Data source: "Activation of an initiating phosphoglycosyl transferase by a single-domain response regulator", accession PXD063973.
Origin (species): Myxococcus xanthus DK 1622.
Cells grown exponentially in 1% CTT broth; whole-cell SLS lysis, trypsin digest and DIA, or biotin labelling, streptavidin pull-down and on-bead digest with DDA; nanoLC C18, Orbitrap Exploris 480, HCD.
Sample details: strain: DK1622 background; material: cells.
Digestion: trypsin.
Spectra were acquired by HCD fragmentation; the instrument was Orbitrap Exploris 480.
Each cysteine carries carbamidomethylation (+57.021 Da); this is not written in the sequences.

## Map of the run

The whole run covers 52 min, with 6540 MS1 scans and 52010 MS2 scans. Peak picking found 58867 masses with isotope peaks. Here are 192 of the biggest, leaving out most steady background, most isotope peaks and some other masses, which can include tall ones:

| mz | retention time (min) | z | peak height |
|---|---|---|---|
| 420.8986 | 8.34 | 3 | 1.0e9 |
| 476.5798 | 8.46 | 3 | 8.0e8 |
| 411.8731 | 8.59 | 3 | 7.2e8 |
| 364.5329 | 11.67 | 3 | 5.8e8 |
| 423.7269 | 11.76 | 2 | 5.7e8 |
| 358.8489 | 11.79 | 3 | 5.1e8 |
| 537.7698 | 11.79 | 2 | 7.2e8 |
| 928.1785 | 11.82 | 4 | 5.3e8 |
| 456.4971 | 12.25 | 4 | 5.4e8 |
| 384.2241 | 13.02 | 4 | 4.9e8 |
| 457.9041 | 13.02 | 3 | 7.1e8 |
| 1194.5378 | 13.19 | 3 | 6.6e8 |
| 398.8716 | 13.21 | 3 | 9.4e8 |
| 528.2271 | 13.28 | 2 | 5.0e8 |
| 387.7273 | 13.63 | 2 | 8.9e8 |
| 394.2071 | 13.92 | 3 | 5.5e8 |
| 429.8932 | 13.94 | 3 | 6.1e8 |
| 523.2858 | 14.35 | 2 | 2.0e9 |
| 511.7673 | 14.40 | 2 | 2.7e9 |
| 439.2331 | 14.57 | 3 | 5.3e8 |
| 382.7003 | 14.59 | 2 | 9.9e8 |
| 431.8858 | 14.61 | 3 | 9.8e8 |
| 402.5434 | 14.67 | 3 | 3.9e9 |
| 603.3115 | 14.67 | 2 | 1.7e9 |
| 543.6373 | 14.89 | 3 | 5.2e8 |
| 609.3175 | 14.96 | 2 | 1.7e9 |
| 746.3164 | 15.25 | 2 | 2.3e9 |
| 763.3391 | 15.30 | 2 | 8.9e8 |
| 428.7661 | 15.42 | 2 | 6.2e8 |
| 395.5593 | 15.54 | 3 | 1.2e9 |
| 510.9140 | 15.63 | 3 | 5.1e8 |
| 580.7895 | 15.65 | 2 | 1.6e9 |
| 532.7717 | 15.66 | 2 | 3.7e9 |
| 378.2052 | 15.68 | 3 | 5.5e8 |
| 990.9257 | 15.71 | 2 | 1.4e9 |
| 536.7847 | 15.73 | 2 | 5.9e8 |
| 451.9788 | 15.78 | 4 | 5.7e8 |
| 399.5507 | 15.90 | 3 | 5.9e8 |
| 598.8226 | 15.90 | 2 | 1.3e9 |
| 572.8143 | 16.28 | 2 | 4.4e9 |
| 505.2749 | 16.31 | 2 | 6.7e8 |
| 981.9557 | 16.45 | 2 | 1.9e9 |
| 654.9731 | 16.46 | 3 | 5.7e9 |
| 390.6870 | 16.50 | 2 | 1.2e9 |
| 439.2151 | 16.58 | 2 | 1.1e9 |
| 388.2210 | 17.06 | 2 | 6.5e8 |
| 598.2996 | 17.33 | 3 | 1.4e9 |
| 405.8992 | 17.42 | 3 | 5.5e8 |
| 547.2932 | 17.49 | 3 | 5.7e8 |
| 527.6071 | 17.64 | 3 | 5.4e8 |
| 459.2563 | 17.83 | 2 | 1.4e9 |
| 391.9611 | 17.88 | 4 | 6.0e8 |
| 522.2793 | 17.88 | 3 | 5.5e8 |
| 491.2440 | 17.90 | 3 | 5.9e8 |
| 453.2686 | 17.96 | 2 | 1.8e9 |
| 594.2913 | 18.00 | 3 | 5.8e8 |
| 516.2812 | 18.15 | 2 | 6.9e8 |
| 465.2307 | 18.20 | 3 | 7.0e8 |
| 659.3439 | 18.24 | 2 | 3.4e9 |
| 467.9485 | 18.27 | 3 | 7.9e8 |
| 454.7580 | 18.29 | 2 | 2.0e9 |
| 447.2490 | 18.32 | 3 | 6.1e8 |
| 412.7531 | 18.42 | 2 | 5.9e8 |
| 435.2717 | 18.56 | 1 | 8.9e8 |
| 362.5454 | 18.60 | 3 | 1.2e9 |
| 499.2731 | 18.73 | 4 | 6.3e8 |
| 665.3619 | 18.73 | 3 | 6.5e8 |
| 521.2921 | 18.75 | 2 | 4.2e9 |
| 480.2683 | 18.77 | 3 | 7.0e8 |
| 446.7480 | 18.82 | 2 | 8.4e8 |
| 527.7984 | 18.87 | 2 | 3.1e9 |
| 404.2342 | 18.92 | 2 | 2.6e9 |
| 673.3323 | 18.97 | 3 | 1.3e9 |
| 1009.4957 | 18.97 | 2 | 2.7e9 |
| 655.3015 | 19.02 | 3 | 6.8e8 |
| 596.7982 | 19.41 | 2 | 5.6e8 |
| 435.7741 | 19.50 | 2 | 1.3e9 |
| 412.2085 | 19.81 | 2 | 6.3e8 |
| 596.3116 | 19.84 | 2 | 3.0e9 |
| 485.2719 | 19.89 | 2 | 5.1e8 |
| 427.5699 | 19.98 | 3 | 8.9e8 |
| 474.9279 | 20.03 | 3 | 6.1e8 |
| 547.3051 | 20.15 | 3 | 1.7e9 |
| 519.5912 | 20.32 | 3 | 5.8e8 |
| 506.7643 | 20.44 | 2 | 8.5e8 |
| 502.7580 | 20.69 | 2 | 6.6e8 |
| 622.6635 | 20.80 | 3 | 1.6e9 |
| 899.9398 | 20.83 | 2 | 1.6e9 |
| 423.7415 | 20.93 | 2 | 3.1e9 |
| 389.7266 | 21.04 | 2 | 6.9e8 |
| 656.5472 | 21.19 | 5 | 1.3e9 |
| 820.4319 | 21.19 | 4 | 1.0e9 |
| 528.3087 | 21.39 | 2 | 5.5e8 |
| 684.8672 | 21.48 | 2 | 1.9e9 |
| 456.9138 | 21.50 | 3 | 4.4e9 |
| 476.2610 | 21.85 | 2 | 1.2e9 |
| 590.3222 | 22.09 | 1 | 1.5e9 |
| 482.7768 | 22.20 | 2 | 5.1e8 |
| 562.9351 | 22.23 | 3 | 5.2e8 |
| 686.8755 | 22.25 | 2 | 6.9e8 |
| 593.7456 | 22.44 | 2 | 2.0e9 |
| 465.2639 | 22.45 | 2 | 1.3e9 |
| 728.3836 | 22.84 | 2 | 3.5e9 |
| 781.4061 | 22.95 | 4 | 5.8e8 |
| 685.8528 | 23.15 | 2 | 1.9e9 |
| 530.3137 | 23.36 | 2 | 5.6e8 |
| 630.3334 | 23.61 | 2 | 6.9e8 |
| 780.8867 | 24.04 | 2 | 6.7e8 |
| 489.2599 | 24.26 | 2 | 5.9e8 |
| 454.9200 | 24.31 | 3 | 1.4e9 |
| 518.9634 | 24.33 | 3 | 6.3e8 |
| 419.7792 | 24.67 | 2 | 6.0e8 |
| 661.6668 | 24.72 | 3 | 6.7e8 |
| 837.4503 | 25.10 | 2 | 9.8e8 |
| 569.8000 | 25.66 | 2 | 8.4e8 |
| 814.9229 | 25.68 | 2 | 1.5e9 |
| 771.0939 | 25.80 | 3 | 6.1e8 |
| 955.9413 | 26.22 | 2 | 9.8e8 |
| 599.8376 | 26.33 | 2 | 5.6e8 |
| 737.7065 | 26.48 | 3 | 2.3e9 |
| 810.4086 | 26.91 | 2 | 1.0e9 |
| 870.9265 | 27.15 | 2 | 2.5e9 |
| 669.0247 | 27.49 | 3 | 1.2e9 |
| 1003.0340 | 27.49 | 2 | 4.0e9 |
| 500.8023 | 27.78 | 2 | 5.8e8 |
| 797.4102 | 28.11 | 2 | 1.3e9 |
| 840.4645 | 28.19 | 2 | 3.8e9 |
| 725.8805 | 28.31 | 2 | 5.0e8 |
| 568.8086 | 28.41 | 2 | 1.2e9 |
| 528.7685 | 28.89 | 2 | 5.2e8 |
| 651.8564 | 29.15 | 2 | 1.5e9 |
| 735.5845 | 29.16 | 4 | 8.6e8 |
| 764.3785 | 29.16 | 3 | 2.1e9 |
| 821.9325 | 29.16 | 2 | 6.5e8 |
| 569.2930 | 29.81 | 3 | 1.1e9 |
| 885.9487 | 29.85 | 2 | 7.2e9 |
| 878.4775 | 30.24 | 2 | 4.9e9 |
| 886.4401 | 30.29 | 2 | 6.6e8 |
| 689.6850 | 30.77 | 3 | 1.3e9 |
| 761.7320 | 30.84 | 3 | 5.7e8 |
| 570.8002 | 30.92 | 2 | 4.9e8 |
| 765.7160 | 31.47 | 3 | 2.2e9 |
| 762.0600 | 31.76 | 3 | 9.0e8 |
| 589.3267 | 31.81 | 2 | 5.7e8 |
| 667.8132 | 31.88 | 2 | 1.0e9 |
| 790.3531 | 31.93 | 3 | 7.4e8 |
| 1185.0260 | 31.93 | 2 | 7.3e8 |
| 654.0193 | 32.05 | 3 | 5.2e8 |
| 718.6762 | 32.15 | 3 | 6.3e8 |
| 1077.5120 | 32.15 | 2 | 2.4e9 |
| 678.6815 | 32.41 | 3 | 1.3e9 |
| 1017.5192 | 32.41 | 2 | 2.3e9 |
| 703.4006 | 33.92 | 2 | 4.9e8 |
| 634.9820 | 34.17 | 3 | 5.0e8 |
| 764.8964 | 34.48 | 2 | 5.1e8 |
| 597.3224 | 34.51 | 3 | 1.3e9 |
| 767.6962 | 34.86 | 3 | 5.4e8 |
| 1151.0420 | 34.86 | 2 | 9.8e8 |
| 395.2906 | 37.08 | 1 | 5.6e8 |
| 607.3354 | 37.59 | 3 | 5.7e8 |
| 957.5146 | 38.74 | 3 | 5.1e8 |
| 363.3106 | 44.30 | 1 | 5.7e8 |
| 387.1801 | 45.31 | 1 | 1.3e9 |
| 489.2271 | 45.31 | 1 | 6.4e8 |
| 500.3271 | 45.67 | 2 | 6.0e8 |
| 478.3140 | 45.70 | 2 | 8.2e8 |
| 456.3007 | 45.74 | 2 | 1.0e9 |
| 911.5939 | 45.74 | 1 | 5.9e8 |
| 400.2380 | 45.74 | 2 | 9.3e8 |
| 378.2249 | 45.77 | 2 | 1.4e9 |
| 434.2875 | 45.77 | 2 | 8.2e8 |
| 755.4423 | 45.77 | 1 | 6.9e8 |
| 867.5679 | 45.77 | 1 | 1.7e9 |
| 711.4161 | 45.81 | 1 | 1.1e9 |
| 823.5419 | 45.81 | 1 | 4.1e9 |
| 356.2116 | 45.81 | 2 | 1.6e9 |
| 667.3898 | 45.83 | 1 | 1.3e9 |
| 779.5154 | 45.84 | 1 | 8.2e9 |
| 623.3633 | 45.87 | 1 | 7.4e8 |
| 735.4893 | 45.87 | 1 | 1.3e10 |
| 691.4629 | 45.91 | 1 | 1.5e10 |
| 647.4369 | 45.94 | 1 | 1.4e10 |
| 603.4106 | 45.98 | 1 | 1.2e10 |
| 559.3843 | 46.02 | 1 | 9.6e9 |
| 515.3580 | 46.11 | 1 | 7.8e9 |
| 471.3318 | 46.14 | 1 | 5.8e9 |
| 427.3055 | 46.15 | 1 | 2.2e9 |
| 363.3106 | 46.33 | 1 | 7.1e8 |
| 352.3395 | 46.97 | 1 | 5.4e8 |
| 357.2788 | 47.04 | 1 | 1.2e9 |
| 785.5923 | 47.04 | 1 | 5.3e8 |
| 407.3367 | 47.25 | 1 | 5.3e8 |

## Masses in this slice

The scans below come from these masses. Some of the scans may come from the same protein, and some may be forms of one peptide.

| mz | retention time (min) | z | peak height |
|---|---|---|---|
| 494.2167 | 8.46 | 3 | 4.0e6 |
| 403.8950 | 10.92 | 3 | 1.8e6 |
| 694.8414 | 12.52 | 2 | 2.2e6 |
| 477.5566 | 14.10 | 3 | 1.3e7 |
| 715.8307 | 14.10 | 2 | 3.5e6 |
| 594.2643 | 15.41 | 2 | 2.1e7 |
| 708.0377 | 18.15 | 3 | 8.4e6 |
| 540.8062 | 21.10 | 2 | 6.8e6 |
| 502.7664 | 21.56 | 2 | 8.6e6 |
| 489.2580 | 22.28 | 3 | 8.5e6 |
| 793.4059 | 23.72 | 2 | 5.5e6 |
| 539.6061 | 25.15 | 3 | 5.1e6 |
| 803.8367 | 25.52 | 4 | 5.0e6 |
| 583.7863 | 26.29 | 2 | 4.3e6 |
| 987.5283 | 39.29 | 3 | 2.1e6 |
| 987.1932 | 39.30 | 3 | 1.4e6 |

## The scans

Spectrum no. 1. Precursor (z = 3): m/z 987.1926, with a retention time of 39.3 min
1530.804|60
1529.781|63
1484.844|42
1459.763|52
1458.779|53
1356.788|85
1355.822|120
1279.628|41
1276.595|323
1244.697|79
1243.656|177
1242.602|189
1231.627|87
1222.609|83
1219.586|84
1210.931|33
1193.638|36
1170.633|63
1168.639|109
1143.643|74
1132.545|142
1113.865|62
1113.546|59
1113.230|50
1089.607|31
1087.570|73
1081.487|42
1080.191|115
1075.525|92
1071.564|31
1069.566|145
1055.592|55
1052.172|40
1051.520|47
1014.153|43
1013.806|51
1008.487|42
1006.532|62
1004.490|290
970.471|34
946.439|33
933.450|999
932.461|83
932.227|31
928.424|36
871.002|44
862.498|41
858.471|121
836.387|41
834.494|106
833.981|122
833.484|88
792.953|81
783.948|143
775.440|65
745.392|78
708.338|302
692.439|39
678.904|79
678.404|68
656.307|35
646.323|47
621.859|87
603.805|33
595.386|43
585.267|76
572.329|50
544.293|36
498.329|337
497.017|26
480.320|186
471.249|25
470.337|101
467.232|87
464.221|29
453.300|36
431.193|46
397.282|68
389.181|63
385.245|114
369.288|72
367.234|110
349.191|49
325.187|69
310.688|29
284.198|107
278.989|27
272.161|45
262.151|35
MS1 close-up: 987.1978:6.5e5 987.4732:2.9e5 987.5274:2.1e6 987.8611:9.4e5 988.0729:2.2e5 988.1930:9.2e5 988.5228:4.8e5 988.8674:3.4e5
Interpretation: LLGLTPPPPQEVIQTVGSGAAPGAPFDAMK - 99%
Assigned peaks:
272.161  int GLT
284.198  b(3)
349.191  y(3)
369.288  a(4)
385.245  int LGLT
397.282  b(4)
431.193  int APFD
464.221  y(4)
467.232  y(9)++
470.337  a(5)
480.320  b(5)-H2O
498.329  b(5)
585.267  int PGAPFD
595.386  b(6)
646.323  int PPPPQE
692.439  b(7)
708.338  y(6)
836.387  y(8)
933.450  y(9)
1004.490  y(10)
1075.525  y(11)
1132.545  y(12)
1143.643  b(11)
1219.586  y(13)
1222.609  y(25)-H2O++
1231.627  y(25)++
1276.595  y(14)

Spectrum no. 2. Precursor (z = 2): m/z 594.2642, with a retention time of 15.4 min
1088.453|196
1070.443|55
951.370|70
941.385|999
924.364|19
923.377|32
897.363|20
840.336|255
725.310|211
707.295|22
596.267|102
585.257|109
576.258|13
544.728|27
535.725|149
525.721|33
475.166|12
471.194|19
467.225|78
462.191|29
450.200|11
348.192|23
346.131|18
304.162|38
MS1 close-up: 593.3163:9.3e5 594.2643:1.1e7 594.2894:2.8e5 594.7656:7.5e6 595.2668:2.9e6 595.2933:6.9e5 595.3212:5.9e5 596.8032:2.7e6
Interpretation: VFTDEEYER - 99%
Assigned peaks:
304.162  y(2)
348.192  b(3)
450.200  y(3)-NH3
462.191  y(7)-H2O++
467.225  y(3)
471.194  y(7)++
475.166  int TDEE
535.725  y(8)-H2O++
544.728  y(8)++
585.257  precursor-H2O++
596.267  y(4)
707.295  y(5)-H2O
725.310  y(5)
840.336  y(6)
923.377  y(7)-H2O
924.364  y(7)-NH3
941.385  y(7)
1070.443  y(8)-H2O
1088.453  y(8)

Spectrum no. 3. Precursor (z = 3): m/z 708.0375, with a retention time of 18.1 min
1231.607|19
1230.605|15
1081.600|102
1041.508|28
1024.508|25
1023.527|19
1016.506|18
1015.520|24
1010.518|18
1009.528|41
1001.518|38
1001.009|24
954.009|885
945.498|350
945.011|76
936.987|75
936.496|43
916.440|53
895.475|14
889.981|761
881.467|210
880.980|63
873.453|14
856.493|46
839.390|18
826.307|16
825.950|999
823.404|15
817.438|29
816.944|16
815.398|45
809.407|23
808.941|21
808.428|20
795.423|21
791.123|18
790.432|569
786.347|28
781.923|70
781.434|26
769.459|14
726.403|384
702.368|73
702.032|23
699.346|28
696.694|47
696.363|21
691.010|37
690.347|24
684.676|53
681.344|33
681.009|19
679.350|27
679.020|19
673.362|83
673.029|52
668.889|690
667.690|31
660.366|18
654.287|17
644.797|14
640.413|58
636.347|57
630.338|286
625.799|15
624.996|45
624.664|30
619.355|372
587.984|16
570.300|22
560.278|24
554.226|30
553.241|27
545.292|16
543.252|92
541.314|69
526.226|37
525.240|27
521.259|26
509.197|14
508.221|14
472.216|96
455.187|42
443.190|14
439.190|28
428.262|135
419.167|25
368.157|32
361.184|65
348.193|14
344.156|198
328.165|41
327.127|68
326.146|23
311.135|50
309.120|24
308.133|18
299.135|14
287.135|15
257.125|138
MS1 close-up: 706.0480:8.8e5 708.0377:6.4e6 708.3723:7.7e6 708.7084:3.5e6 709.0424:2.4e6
Interpretation: SQQQAQDVRPQSEVLPVGR - 99%
Assigned peaks:
257.125  int QQ
326.146  b(3)-H2O
327.127  b(3)-NH3
328.165  int QQA
344.156  b(3)
428.262  y(4)
443.190  int QAQD
455.187  b(4)-NH3
472.216  b(4)
521.259  b(9)++
525.240  b(5)-H2O
526.226  b(5)-NH3
543.252  b(5)
619.355  y(11)++
640.413  y(6)
654.287  b(6)-NH3
668.889  y(12)++
702.032  precursor-H2O+++
702.368  precursor-NH3+++
726.403  y(13)++
769.459  y(7)
781.434  y(14)-H2O++
781.923  y(14)-NH3++
790.432  y(14)++
816.944  y(15)-H2O++
817.438  y(15)-NH3++
825.950  y(15)++
856.493  y(8)
880.980  y(16)-H2O++
881.467  y(16)-NH3++
889.981  y(16)++
936.987  b(17)-H2O++
945.011  y(17)-H2O++
945.498  y(17)-NH3++
954.009  y(17)++
1009.528  y(18)-NH3++
1041.508  b(9)
1081.600  y(10)

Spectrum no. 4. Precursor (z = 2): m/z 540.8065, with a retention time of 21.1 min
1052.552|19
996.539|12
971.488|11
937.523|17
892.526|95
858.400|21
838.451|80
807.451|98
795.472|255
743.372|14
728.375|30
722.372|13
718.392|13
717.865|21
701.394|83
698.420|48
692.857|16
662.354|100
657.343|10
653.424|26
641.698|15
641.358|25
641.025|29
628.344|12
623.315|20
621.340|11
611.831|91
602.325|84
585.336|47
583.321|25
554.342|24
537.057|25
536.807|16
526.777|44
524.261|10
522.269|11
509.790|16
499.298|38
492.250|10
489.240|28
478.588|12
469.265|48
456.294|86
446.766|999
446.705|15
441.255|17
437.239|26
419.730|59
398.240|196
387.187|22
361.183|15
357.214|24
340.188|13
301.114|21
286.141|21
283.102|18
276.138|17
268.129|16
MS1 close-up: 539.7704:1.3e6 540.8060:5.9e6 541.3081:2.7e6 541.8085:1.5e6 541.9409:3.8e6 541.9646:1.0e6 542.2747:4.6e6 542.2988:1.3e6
Interpretation: TSPPLEPLAR - 99%
Assigned peaks:
268.129  b(3)-H2O
286.141  b(3)
340.188  int PLE
398.240  y(7)++
437.239  int PPLE
446.766  y(8)++
456.294  y(4)
585.336  y(5)
698.420  y(6)
722.372  b(7)
795.472  y(7)
892.526  y(8)

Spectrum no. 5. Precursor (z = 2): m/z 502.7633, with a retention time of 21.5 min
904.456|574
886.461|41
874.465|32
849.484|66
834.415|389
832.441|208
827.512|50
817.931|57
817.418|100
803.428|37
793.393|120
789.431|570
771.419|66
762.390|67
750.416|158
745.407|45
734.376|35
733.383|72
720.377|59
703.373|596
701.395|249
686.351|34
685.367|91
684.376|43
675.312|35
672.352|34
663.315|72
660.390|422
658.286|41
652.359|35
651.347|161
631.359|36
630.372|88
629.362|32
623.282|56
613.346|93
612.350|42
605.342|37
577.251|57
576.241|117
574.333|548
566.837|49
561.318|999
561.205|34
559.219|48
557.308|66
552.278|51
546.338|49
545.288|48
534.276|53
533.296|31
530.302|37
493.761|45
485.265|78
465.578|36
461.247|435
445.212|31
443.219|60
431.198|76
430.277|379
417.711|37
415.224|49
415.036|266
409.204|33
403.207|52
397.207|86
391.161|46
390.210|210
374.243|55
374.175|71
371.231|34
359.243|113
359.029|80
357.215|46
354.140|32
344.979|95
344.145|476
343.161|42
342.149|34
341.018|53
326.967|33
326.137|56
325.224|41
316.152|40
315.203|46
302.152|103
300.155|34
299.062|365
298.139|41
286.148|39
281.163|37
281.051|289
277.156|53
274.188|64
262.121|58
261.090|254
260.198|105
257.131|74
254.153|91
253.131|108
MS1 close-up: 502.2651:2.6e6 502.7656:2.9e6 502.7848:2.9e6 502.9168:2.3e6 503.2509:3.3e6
Interpretation: GLMELASQR - 99%
Assigned peaks:
286.148  y(2)-NH3
302.152  b(3)
374.175  int LME
390.210  y(3)
417.711  y(7)++
431.198  b(4)
445.212  int MELA
461.247  y(4)
493.761  precursor-H2O++
557.308  y(5)-NH3
574.333  y(5)
685.367  y(6)-H2O
686.351  y(6)-NH3
703.373  y(6)
834.415  y(7)
Probably co-isolated: VDEVMALAR, 2+, precursor 502.27. Ions: b(3) 344.145, y(3) 359.243, y(4) 430.277, y(5) 561.318, y(6) 660.390, y(7) 789.431, y(8) 904.456

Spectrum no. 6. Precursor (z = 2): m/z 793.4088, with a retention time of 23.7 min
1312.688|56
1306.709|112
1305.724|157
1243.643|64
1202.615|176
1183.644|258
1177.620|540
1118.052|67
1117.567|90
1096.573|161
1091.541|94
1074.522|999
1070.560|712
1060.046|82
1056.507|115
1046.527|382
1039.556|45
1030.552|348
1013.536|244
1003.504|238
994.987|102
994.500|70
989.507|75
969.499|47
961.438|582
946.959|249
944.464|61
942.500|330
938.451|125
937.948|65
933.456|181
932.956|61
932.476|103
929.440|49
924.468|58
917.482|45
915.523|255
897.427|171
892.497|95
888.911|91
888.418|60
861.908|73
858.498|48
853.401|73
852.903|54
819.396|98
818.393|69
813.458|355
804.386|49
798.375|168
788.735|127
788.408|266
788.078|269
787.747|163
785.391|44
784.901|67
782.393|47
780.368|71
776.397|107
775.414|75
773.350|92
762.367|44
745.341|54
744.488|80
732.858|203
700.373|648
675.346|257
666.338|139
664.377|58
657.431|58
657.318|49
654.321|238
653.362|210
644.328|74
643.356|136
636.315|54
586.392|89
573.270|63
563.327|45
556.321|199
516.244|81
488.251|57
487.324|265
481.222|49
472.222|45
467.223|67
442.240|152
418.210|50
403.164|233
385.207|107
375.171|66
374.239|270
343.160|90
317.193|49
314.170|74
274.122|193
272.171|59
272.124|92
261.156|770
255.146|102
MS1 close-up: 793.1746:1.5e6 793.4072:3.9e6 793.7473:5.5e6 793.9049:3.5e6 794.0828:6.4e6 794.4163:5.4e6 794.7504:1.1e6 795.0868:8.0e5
Interpretation: MAAELGAELGSPAAAAR - 90%
Assigned peaks:
272.124  int AAE
274.122  b(3)
314.170  int AEL
317.193  y(3)
375.171  a(4)
385.207  int AAEL
403.164  b(4)
442.240  y(5)-NH3
488.251  a(5)
516.244  b(5)
556.321  y(6)
573.270  b(6)
643.356  y(7)
700.373  y(8)
773.350  b(8)
813.458  y(9)
942.500  y(10)
1013.536  y(11)
1070.560  y(12)
1183.644  y(13)
1312.688  y(14)
Probably co-isolated: EVGRPDGSYIKFDGNSAVLINK, 3+, precursor 793.75. Ions: y(2) 261.156, y(3) 374.239, y(4) 487.324, y(5) 586.392, b(6) 654.321, y(6) 657.431, b(8) 798.375, y(9) 915.523, b(9) 961.438, y(10) 1030.552, b(10) 1074.522, y(11) 1177.620, b(11) 1202.615, y(12) 1305.724

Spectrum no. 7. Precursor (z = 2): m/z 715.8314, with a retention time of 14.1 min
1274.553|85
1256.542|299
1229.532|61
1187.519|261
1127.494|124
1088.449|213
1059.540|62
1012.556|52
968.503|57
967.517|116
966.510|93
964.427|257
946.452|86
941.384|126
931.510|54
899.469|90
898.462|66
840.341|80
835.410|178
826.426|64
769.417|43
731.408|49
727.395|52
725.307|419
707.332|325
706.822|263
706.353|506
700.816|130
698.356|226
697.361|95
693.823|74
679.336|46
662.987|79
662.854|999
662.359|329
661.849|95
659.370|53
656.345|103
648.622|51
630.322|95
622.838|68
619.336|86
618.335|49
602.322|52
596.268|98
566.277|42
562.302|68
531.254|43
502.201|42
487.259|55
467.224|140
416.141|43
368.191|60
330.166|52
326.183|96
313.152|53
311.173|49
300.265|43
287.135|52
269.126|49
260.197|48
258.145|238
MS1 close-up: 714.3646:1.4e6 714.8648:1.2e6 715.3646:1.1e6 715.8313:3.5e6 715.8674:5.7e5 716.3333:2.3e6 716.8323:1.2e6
Compared with scan 2, the neutral mass is about 243.13 Da heavier. The peaks in common include that scan's y(3), y(4), y(5), y(6), y(7) and y(8).
Interpretation: SRVFTDEEYER - 99%
Assigned peaks:
287.135  y(2)-NH3
326.183  b(3)-NH3
467.224  y(3)
596.268  y(4)
706.353  b(6)
706.822  precursor-H2O++
725.307  y(5)
840.341  y(6)
941.384  y(7)
964.427  b(8)
1088.449  y(8)
1127.494  b(9)
1187.519  y(9)
1256.542  b(10)

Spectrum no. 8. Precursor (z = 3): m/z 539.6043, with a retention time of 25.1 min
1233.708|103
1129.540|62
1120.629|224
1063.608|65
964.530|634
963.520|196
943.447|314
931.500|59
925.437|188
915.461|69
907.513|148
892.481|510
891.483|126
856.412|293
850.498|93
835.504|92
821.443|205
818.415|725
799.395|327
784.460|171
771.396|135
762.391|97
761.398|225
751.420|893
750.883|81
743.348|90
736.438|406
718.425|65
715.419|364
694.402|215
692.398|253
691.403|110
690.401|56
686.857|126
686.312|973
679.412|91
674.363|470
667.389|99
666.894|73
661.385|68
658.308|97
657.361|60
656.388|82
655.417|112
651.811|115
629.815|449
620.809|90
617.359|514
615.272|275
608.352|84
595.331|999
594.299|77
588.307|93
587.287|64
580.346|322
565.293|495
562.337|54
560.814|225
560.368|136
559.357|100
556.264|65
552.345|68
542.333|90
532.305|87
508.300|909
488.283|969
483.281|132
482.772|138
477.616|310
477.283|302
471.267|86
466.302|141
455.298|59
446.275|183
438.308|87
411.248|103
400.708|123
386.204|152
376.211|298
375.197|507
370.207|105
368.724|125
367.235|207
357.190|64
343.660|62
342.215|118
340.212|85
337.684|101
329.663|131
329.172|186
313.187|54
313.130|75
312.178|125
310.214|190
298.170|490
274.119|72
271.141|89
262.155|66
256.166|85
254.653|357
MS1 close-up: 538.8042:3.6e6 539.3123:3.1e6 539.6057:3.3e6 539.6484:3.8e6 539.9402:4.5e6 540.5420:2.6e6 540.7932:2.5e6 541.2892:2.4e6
Interpretation: AEREEALGSWLEAR - 99%
Assigned peaks:
329.172  y(5)-NH3++
337.684  y(5)++
343.660  b(6)++
357.190  b(3)
375.197  y(3)
400.708  y(7)-H2O++
488.283  y(4)
556.264  b(10)-H2O++
615.272  b(5)
674.363  y(5)
686.312  b(6)
761.398  y(6)
771.396  a(7)
799.395  b(7)
818.415  y(7)
856.412  b(8)
925.437  b(9)-H2O
931.500  y(8)
943.447  b(9)
1129.540  b(10)
Probably co-isolated: SVPVIGVGGVGVSPVHR, 3+, precursor 539.31. Ions: y(2) 312.178, y(3) 411.248, y(4) 508.300, y(5) 595.331, y(6) 694.402, y(7) 751.420, y(9) 907.513, y(10) 964.530, y(11) 1063.608, y(12) 1120.629, y(13) 1233.708

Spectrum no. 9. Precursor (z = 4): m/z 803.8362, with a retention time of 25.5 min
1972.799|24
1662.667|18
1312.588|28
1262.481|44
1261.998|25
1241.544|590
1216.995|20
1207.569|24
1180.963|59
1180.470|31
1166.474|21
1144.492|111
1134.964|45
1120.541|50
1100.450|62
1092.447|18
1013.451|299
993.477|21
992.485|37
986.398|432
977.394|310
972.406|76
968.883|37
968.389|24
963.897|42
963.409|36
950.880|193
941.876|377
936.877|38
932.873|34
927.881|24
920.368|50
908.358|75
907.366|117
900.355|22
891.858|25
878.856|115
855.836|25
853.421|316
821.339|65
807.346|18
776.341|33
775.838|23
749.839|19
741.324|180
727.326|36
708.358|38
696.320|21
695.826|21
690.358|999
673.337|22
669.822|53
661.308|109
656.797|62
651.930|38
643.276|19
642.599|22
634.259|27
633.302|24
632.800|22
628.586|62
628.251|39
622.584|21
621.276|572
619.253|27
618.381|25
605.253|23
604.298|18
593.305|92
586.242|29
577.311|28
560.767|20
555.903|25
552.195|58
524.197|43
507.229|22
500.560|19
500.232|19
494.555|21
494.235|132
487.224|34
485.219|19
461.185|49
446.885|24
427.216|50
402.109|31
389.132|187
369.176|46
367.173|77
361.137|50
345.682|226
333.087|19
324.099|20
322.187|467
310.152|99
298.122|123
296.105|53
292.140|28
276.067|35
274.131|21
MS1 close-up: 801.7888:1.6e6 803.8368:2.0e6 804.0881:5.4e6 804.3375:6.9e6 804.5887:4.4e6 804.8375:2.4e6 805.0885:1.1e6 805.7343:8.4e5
Interpretation: ATHGPLMFHQSGGCCDGSAPMCYPVGDFR - 99%
Assigned peaks:
276.067  int CD
292.140  b(3)-H2O
296.105  int CY-CO
310.152  b(3)
322.187  y(2)
324.099  int CY
333.087  int CDG
345.682  y(6)++
367.173  b(4)
369.176  int PVGD
389.132  int PMC
427.216  y(7)++
494.235  y(4)
494.555  b(14)+++
507.229  y(8)++
552.195  int PMCY
560.767  b(10)++
577.311  b(6)
586.242  b(16)+++
593.305  y(5)
604.298  b(11)++
605.253  b(17)+++
621.276  y(10)++
632.800  b(12)++
633.302  b(12)++ isotope
634.259  b(18)+++
656.797  y(11)++
661.308  b(13)++
673.337  y(6)-NH3
690.358  y(6)
708.358  b(7)
741.324  b(14)++
821.339  b(15)++
853.421  y(7)
878.856  b(16)++
907.366  b(17)++
941.876  b(18)-H2O++
950.880  b(18)++
968.389  y(26)+++
977.394  b(19)-H2O++
986.398  b(19)++
992.485  b(9)
1013.451  y(8)
1100.450  b(21)++
1120.541  b(10)
1144.492  y(9)
1180.470  b(22)++
1180.963  b(22)++ isotope
1207.569  b(11)
1241.544  y(10)
1261.998  b(23)++
1312.588  y(11)

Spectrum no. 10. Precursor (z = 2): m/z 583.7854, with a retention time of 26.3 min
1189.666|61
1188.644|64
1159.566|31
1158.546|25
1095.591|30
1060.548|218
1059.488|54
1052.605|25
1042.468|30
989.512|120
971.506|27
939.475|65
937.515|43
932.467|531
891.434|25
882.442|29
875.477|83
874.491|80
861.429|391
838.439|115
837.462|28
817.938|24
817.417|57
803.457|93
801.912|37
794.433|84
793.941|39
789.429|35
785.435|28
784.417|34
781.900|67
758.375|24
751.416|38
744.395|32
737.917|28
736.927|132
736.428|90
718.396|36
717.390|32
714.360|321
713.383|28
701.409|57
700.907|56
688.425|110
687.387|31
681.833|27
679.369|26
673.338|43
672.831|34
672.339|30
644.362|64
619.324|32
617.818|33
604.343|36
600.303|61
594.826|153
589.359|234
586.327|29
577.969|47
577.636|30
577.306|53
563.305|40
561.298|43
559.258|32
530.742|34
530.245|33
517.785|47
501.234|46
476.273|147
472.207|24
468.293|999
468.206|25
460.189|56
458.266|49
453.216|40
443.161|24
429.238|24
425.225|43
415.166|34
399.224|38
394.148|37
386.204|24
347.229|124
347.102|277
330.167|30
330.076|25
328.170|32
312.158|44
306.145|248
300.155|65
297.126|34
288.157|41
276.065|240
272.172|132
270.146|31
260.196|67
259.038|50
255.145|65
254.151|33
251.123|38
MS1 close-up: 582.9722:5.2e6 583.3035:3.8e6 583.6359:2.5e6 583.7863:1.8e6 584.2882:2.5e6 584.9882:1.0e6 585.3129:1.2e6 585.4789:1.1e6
Interpretation: AYAFMDPVPR - 99%
Assigned peaks:
255.145  y(2)-NH3
272.172  y(2)
306.145  b(3)
312.158  int DPV
453.216  b(4)
468.293  y(4)
714.360  y(6)
861.429  y(7)
932.467  y(8)
Probably co-isolated: CDALVKADADVIESIK, 3+, precursor 582.97. Ions: y(2) 260.196, b(2) 276.065, b(3) 347.102, y(3) 347.229, b(4) 460.189, y(4) 476.273, b(5) 559.258, y(5) 589.359, y(6) 688.425, y(7) 803.457, y(8) 874.491, y(9) 989.512, y(10) 1060.548, b(11) 1158.546, y(11) 1188.644

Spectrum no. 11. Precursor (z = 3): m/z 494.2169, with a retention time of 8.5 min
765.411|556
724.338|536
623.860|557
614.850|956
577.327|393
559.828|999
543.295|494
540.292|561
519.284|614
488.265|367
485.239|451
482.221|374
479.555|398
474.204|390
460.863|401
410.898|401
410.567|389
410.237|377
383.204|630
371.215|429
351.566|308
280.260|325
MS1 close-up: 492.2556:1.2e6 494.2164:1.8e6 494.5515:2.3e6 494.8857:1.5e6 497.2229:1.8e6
Interpretation: unidentified

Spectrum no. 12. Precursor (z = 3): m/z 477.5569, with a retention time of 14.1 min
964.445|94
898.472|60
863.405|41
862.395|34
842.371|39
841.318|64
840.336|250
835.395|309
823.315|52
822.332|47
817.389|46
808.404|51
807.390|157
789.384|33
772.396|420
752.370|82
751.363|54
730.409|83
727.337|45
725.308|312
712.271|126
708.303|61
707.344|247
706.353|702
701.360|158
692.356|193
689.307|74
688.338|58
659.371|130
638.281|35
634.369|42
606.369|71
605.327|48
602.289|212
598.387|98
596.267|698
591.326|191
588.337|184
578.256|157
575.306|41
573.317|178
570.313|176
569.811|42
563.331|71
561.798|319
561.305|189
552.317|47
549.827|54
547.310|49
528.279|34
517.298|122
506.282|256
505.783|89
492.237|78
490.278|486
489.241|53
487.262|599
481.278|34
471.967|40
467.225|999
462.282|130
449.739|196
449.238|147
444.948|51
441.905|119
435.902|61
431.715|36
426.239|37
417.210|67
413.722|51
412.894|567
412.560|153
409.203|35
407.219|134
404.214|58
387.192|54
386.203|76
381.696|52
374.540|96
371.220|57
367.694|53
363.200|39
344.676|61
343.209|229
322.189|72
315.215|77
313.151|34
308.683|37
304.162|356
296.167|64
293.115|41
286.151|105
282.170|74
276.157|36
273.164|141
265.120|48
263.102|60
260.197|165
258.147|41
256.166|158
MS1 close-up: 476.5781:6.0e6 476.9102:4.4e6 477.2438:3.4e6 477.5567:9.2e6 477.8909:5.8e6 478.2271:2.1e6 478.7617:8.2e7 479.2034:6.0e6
The same neutral mass as scan 7, at another charge and at about the same time. The peaks in common include that scan's b(6), b(8), y(3), y(4), y(5) and y(6).
Interpretation: SRVFTDEEYER - 99%
Assigned peaks:
286.151  y(2)-H2O
296.167  b(5)++
304.162  y(2)
315.215  a(3)
343.209  b(3)
344.676  b(6)-H2O++
462.282  a(4)
467.225  y(3)
490.278  b(4)
563.331  a(5)
573.317  b(5)-H2O
578.256  y(4)-H2O
591.326  b(5)
596.267  y(4)
688.338  b(6)-H2O
706.353  b(6)
725.308  y(5)
817.389  b(7)-H2O
822.332  y(6)-H2O
823.315  y(6)-NH3
835.395  b(7)
840.336  y(6)
964.445  b(8)
Probably co-isolated: EKQLAEAAAIQEK, 3+, precursor 476.93. Ions: b(2) 258.147, y(2) 276.157, b(3) 386.203, y(3) 404.214, y(4) 517.298, y(5) 588.337, y(6) 659.371, y(7) 730.409

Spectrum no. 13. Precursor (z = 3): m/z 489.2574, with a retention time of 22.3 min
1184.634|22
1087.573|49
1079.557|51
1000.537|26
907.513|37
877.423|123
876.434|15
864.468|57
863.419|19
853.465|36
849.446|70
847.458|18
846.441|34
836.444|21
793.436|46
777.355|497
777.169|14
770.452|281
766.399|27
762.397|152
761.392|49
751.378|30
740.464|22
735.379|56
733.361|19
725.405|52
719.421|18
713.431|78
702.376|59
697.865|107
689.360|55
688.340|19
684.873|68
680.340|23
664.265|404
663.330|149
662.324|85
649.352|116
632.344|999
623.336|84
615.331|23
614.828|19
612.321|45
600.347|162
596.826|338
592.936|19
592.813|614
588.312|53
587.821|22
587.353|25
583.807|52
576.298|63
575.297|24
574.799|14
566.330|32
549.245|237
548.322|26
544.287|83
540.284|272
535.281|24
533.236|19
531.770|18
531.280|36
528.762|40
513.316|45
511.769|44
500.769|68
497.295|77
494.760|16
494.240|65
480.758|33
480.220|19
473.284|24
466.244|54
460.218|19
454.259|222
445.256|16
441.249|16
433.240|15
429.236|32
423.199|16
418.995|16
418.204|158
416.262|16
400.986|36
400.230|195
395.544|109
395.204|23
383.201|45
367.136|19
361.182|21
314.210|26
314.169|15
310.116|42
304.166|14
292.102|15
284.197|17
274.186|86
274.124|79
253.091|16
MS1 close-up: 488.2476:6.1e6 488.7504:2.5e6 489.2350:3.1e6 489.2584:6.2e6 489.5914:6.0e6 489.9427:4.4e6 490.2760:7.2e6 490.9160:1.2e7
Interpretation: AMALGDHGLSLPQR - 99%
Assigned peaks:
253.091  int DH
274.124  b(3)
310.116  int GDH
314.210  int LSL
367.136  int GDHG
383.201  y(3)-NH3
395.204  int HGLS
400.230  y(3)
423.199  int LGDH
445.256  y(8)-H2O++
454.259  y(8)++
511.769  y(9)++
513.316  y(4)
531.280  y(10)-H2O++
531.770  y(10)-NH3++
540.284  y(10)++
587.821  y(11)-H2O++
588.312  y(11)-NH3++
596.826  y(11)++
600.347  y(5)
623.336  y(12)-H2O++
632.344  y(12)++
697.865  y(13)++
713.431  y(6)
770.452  y(7)
907.513  y(8)
1079.557  y(10)
Probably co-isolated: VALPSFQLDGHRK, 3+, precursor 489.94. Ions: b(3) 284.197, y(4) 497.295, y(5) 612.321, y(6) 725.405, y(7) 853.465, y(8) 1000.537

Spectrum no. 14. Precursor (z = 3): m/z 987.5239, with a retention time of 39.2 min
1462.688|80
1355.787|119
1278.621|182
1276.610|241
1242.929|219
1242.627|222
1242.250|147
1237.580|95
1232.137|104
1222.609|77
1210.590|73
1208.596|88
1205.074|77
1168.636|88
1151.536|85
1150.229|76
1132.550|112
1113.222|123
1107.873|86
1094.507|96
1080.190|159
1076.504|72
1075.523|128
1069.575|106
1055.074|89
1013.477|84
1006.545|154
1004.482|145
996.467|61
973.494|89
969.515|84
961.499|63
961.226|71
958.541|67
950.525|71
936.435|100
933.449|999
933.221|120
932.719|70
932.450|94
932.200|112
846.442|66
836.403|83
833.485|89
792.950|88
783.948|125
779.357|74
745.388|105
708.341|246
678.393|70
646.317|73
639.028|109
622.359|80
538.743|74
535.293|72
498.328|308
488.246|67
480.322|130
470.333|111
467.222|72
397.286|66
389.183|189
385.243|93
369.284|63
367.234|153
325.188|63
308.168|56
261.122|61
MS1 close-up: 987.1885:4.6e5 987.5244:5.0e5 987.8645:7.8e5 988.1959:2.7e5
Interpretation: LLGLTPPPPQEVIQTVGSGAAPGAPFDAMK at M+1 - 90%
Assigned peaks:
261.122  y(2)-NH3
369.284  a(4)
385.243  int LGLT
397.286  b(4)
467.222  y(9)++
470.333  a(5)
480.322  b(5)-H2O
498.328  b(5)
646.317  int PPPPQE
708.341  y(6)
836.403  y(8)
933.449  y(9)
973.494  y(20)++
1004.482  y(10)
1075.523  y(11)
1132.550  y(12)
1222.609  y(25)-H2O++
1276.610  y(14)
1355.787  b(13)

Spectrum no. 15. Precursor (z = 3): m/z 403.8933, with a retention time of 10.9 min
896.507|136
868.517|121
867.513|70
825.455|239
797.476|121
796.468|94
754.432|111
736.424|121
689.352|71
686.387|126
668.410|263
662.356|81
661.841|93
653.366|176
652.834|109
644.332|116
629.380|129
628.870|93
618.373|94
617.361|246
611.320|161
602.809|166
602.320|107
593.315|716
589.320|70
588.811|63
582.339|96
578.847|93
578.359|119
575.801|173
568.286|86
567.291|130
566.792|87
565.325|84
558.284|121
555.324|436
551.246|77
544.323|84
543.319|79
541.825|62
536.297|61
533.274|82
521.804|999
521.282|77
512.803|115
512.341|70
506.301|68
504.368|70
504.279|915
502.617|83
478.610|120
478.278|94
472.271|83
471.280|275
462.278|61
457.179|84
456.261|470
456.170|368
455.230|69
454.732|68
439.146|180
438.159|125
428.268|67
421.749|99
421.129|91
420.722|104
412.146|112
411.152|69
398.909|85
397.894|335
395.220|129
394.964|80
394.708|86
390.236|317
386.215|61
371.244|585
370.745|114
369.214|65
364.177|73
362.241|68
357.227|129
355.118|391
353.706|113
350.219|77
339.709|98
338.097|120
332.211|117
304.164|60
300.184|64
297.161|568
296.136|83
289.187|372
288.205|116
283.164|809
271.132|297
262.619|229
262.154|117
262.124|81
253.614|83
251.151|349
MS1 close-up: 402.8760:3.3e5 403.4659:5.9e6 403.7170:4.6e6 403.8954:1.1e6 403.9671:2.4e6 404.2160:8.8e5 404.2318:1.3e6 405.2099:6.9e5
Interpretation: LRGEHLTVER - 85%; anything else - 15%
Assigned peaks:
297.161  b(5)++
300.184  y(5)-H2O++
304.164  y(2)
353.706  b(6)++
395.220  b(7)-H2O++
397.894  precursor-H2O+++
456.261  b(4)
504.279  y(4)
565.325  a(5)
593.315  b(5)
617.361  y(5)
736.424  y(6)-H2O
754.432  y(6)
Probably co-isolated: CGHTITVRPAGATAAK, 4+, precursor 403.47. Ions: y(3) 289.187, b(3) 355.118, y(4) 390.236, b(4) 456.170, y(8) 686.387

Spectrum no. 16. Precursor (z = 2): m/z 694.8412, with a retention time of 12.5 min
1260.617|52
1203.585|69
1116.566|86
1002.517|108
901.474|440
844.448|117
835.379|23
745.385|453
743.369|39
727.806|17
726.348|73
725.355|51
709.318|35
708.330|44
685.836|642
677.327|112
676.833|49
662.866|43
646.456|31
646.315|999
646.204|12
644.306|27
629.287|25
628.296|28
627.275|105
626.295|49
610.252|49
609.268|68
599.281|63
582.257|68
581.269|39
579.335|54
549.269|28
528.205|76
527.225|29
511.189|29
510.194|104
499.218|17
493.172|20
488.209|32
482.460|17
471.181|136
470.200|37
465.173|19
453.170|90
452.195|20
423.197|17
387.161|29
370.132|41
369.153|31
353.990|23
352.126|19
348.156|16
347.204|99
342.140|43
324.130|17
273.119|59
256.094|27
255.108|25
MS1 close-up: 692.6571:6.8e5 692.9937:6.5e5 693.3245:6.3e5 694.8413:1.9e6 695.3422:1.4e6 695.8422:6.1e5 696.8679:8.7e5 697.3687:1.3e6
Interpretation: QGSNTGVVPSDATR - 99%
Assigned peaks:
255.108  b(3)-H2O
256.094  b(3)-NH3
273.119  b(3)
347.204  y(3)
369.153  b(4)-H2O
370.132  b(4)-NH3
387.161  b(4)
470.200  b(5)-H2O
471.181  b(5)-NH3
488.209  b(5)
527.225  b(6)-H2O
528.205  b(6)-NH3
626.295  b(7)-H2O
627.275  b(7)-NH3
629.287  y(6)-NH3
644.306  b(7)
646.315  y(6)
685.836  precursor-H2O++
725.355  b(8)-H2O
726.348  b(8)-NH3
743.369  b(8)
745.385  y(7)
844.448  y(8)
901.474  y(9)
1002.517  y(10)
1116.566  y(11)
1203.585  y(12)
1260.617  y(13)

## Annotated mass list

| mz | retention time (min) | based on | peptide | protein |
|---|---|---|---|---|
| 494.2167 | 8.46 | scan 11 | not assigned | - |
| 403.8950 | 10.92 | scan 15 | LRGEHLTVER | histidine kinase (Q1CXR8) |
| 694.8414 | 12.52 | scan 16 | QGSNTGVVPSDATR | Uncharacterized protein (Q1DBL4) |
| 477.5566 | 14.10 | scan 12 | SRVFTDEEYER | UDP-glucose 4-epimerase (Q1D2C9) |
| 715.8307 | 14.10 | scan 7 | SRVFTDEEYER | UDP-glucose 4-epimerase (Q1D2C9) |
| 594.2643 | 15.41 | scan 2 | VFTDEEYER | UDP-glucose 4-epimerase (Q1D2C9) |
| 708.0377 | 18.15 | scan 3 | SQQQAQDVRPQSEVLPVGR | histidine kinase (Q1CXR8) |
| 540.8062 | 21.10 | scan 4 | TSPPLEPLAR | histidine kinase (Q1CXR8) |
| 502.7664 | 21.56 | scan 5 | GLMELASQR | histidine kinase (Q1CXR8) |
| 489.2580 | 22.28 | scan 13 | AMALGDHGLSLPQR | histidine kinase (Q1CXR8) |
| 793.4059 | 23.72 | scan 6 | MAAELGAELGSPAAAAR | histidine kinase (Q1CXR8) |
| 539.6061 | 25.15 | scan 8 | AEREEALGSWLEAR | histidine kinase (Q1CXR8) |
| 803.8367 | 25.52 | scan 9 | ATHGPLMFHQSGGCCDGSAPMCYPVGDFR | UDP-glucose 4-epimerase (Q1D2C9) |
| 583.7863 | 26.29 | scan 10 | AYAFMDPVPR | histidine kinase (Q1CXR8) |
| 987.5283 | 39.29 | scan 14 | LLGLTPPPPQEVIQTVGSGAAPGAPFDAMK at M+1 | Uncharacterized protein (Q1DBL4) |
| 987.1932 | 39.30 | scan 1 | LLGLTPPPPQEVIQTVGSGAAPGAPFDAMK | Uncharacterized protein (Q1DBL4) |

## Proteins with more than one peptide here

- Scans 1, 14 and 16: 2 peptides of Uncharacterized protein (MXAN_1708, Q1DBL4). These scans cover residues 247-276 and 305-318 of its 338 residues.
- Scans 2, 7, 9 and 12: 3 peptides of UDP-glucose 4-epimerase (MXAN_5039, Q1D2C9). These scans cover residues 37-65 and 122-132 of its 145 residues.
- Scans 3, 4, 5, 6, 8, 10, 13 and 15: 8 peptides of histidine kinase (MXAN_6688, Q1CXR8). These scans cover residues 126-170, 187-200, 216-239, 309-318 and 338-347 of its 462 residues.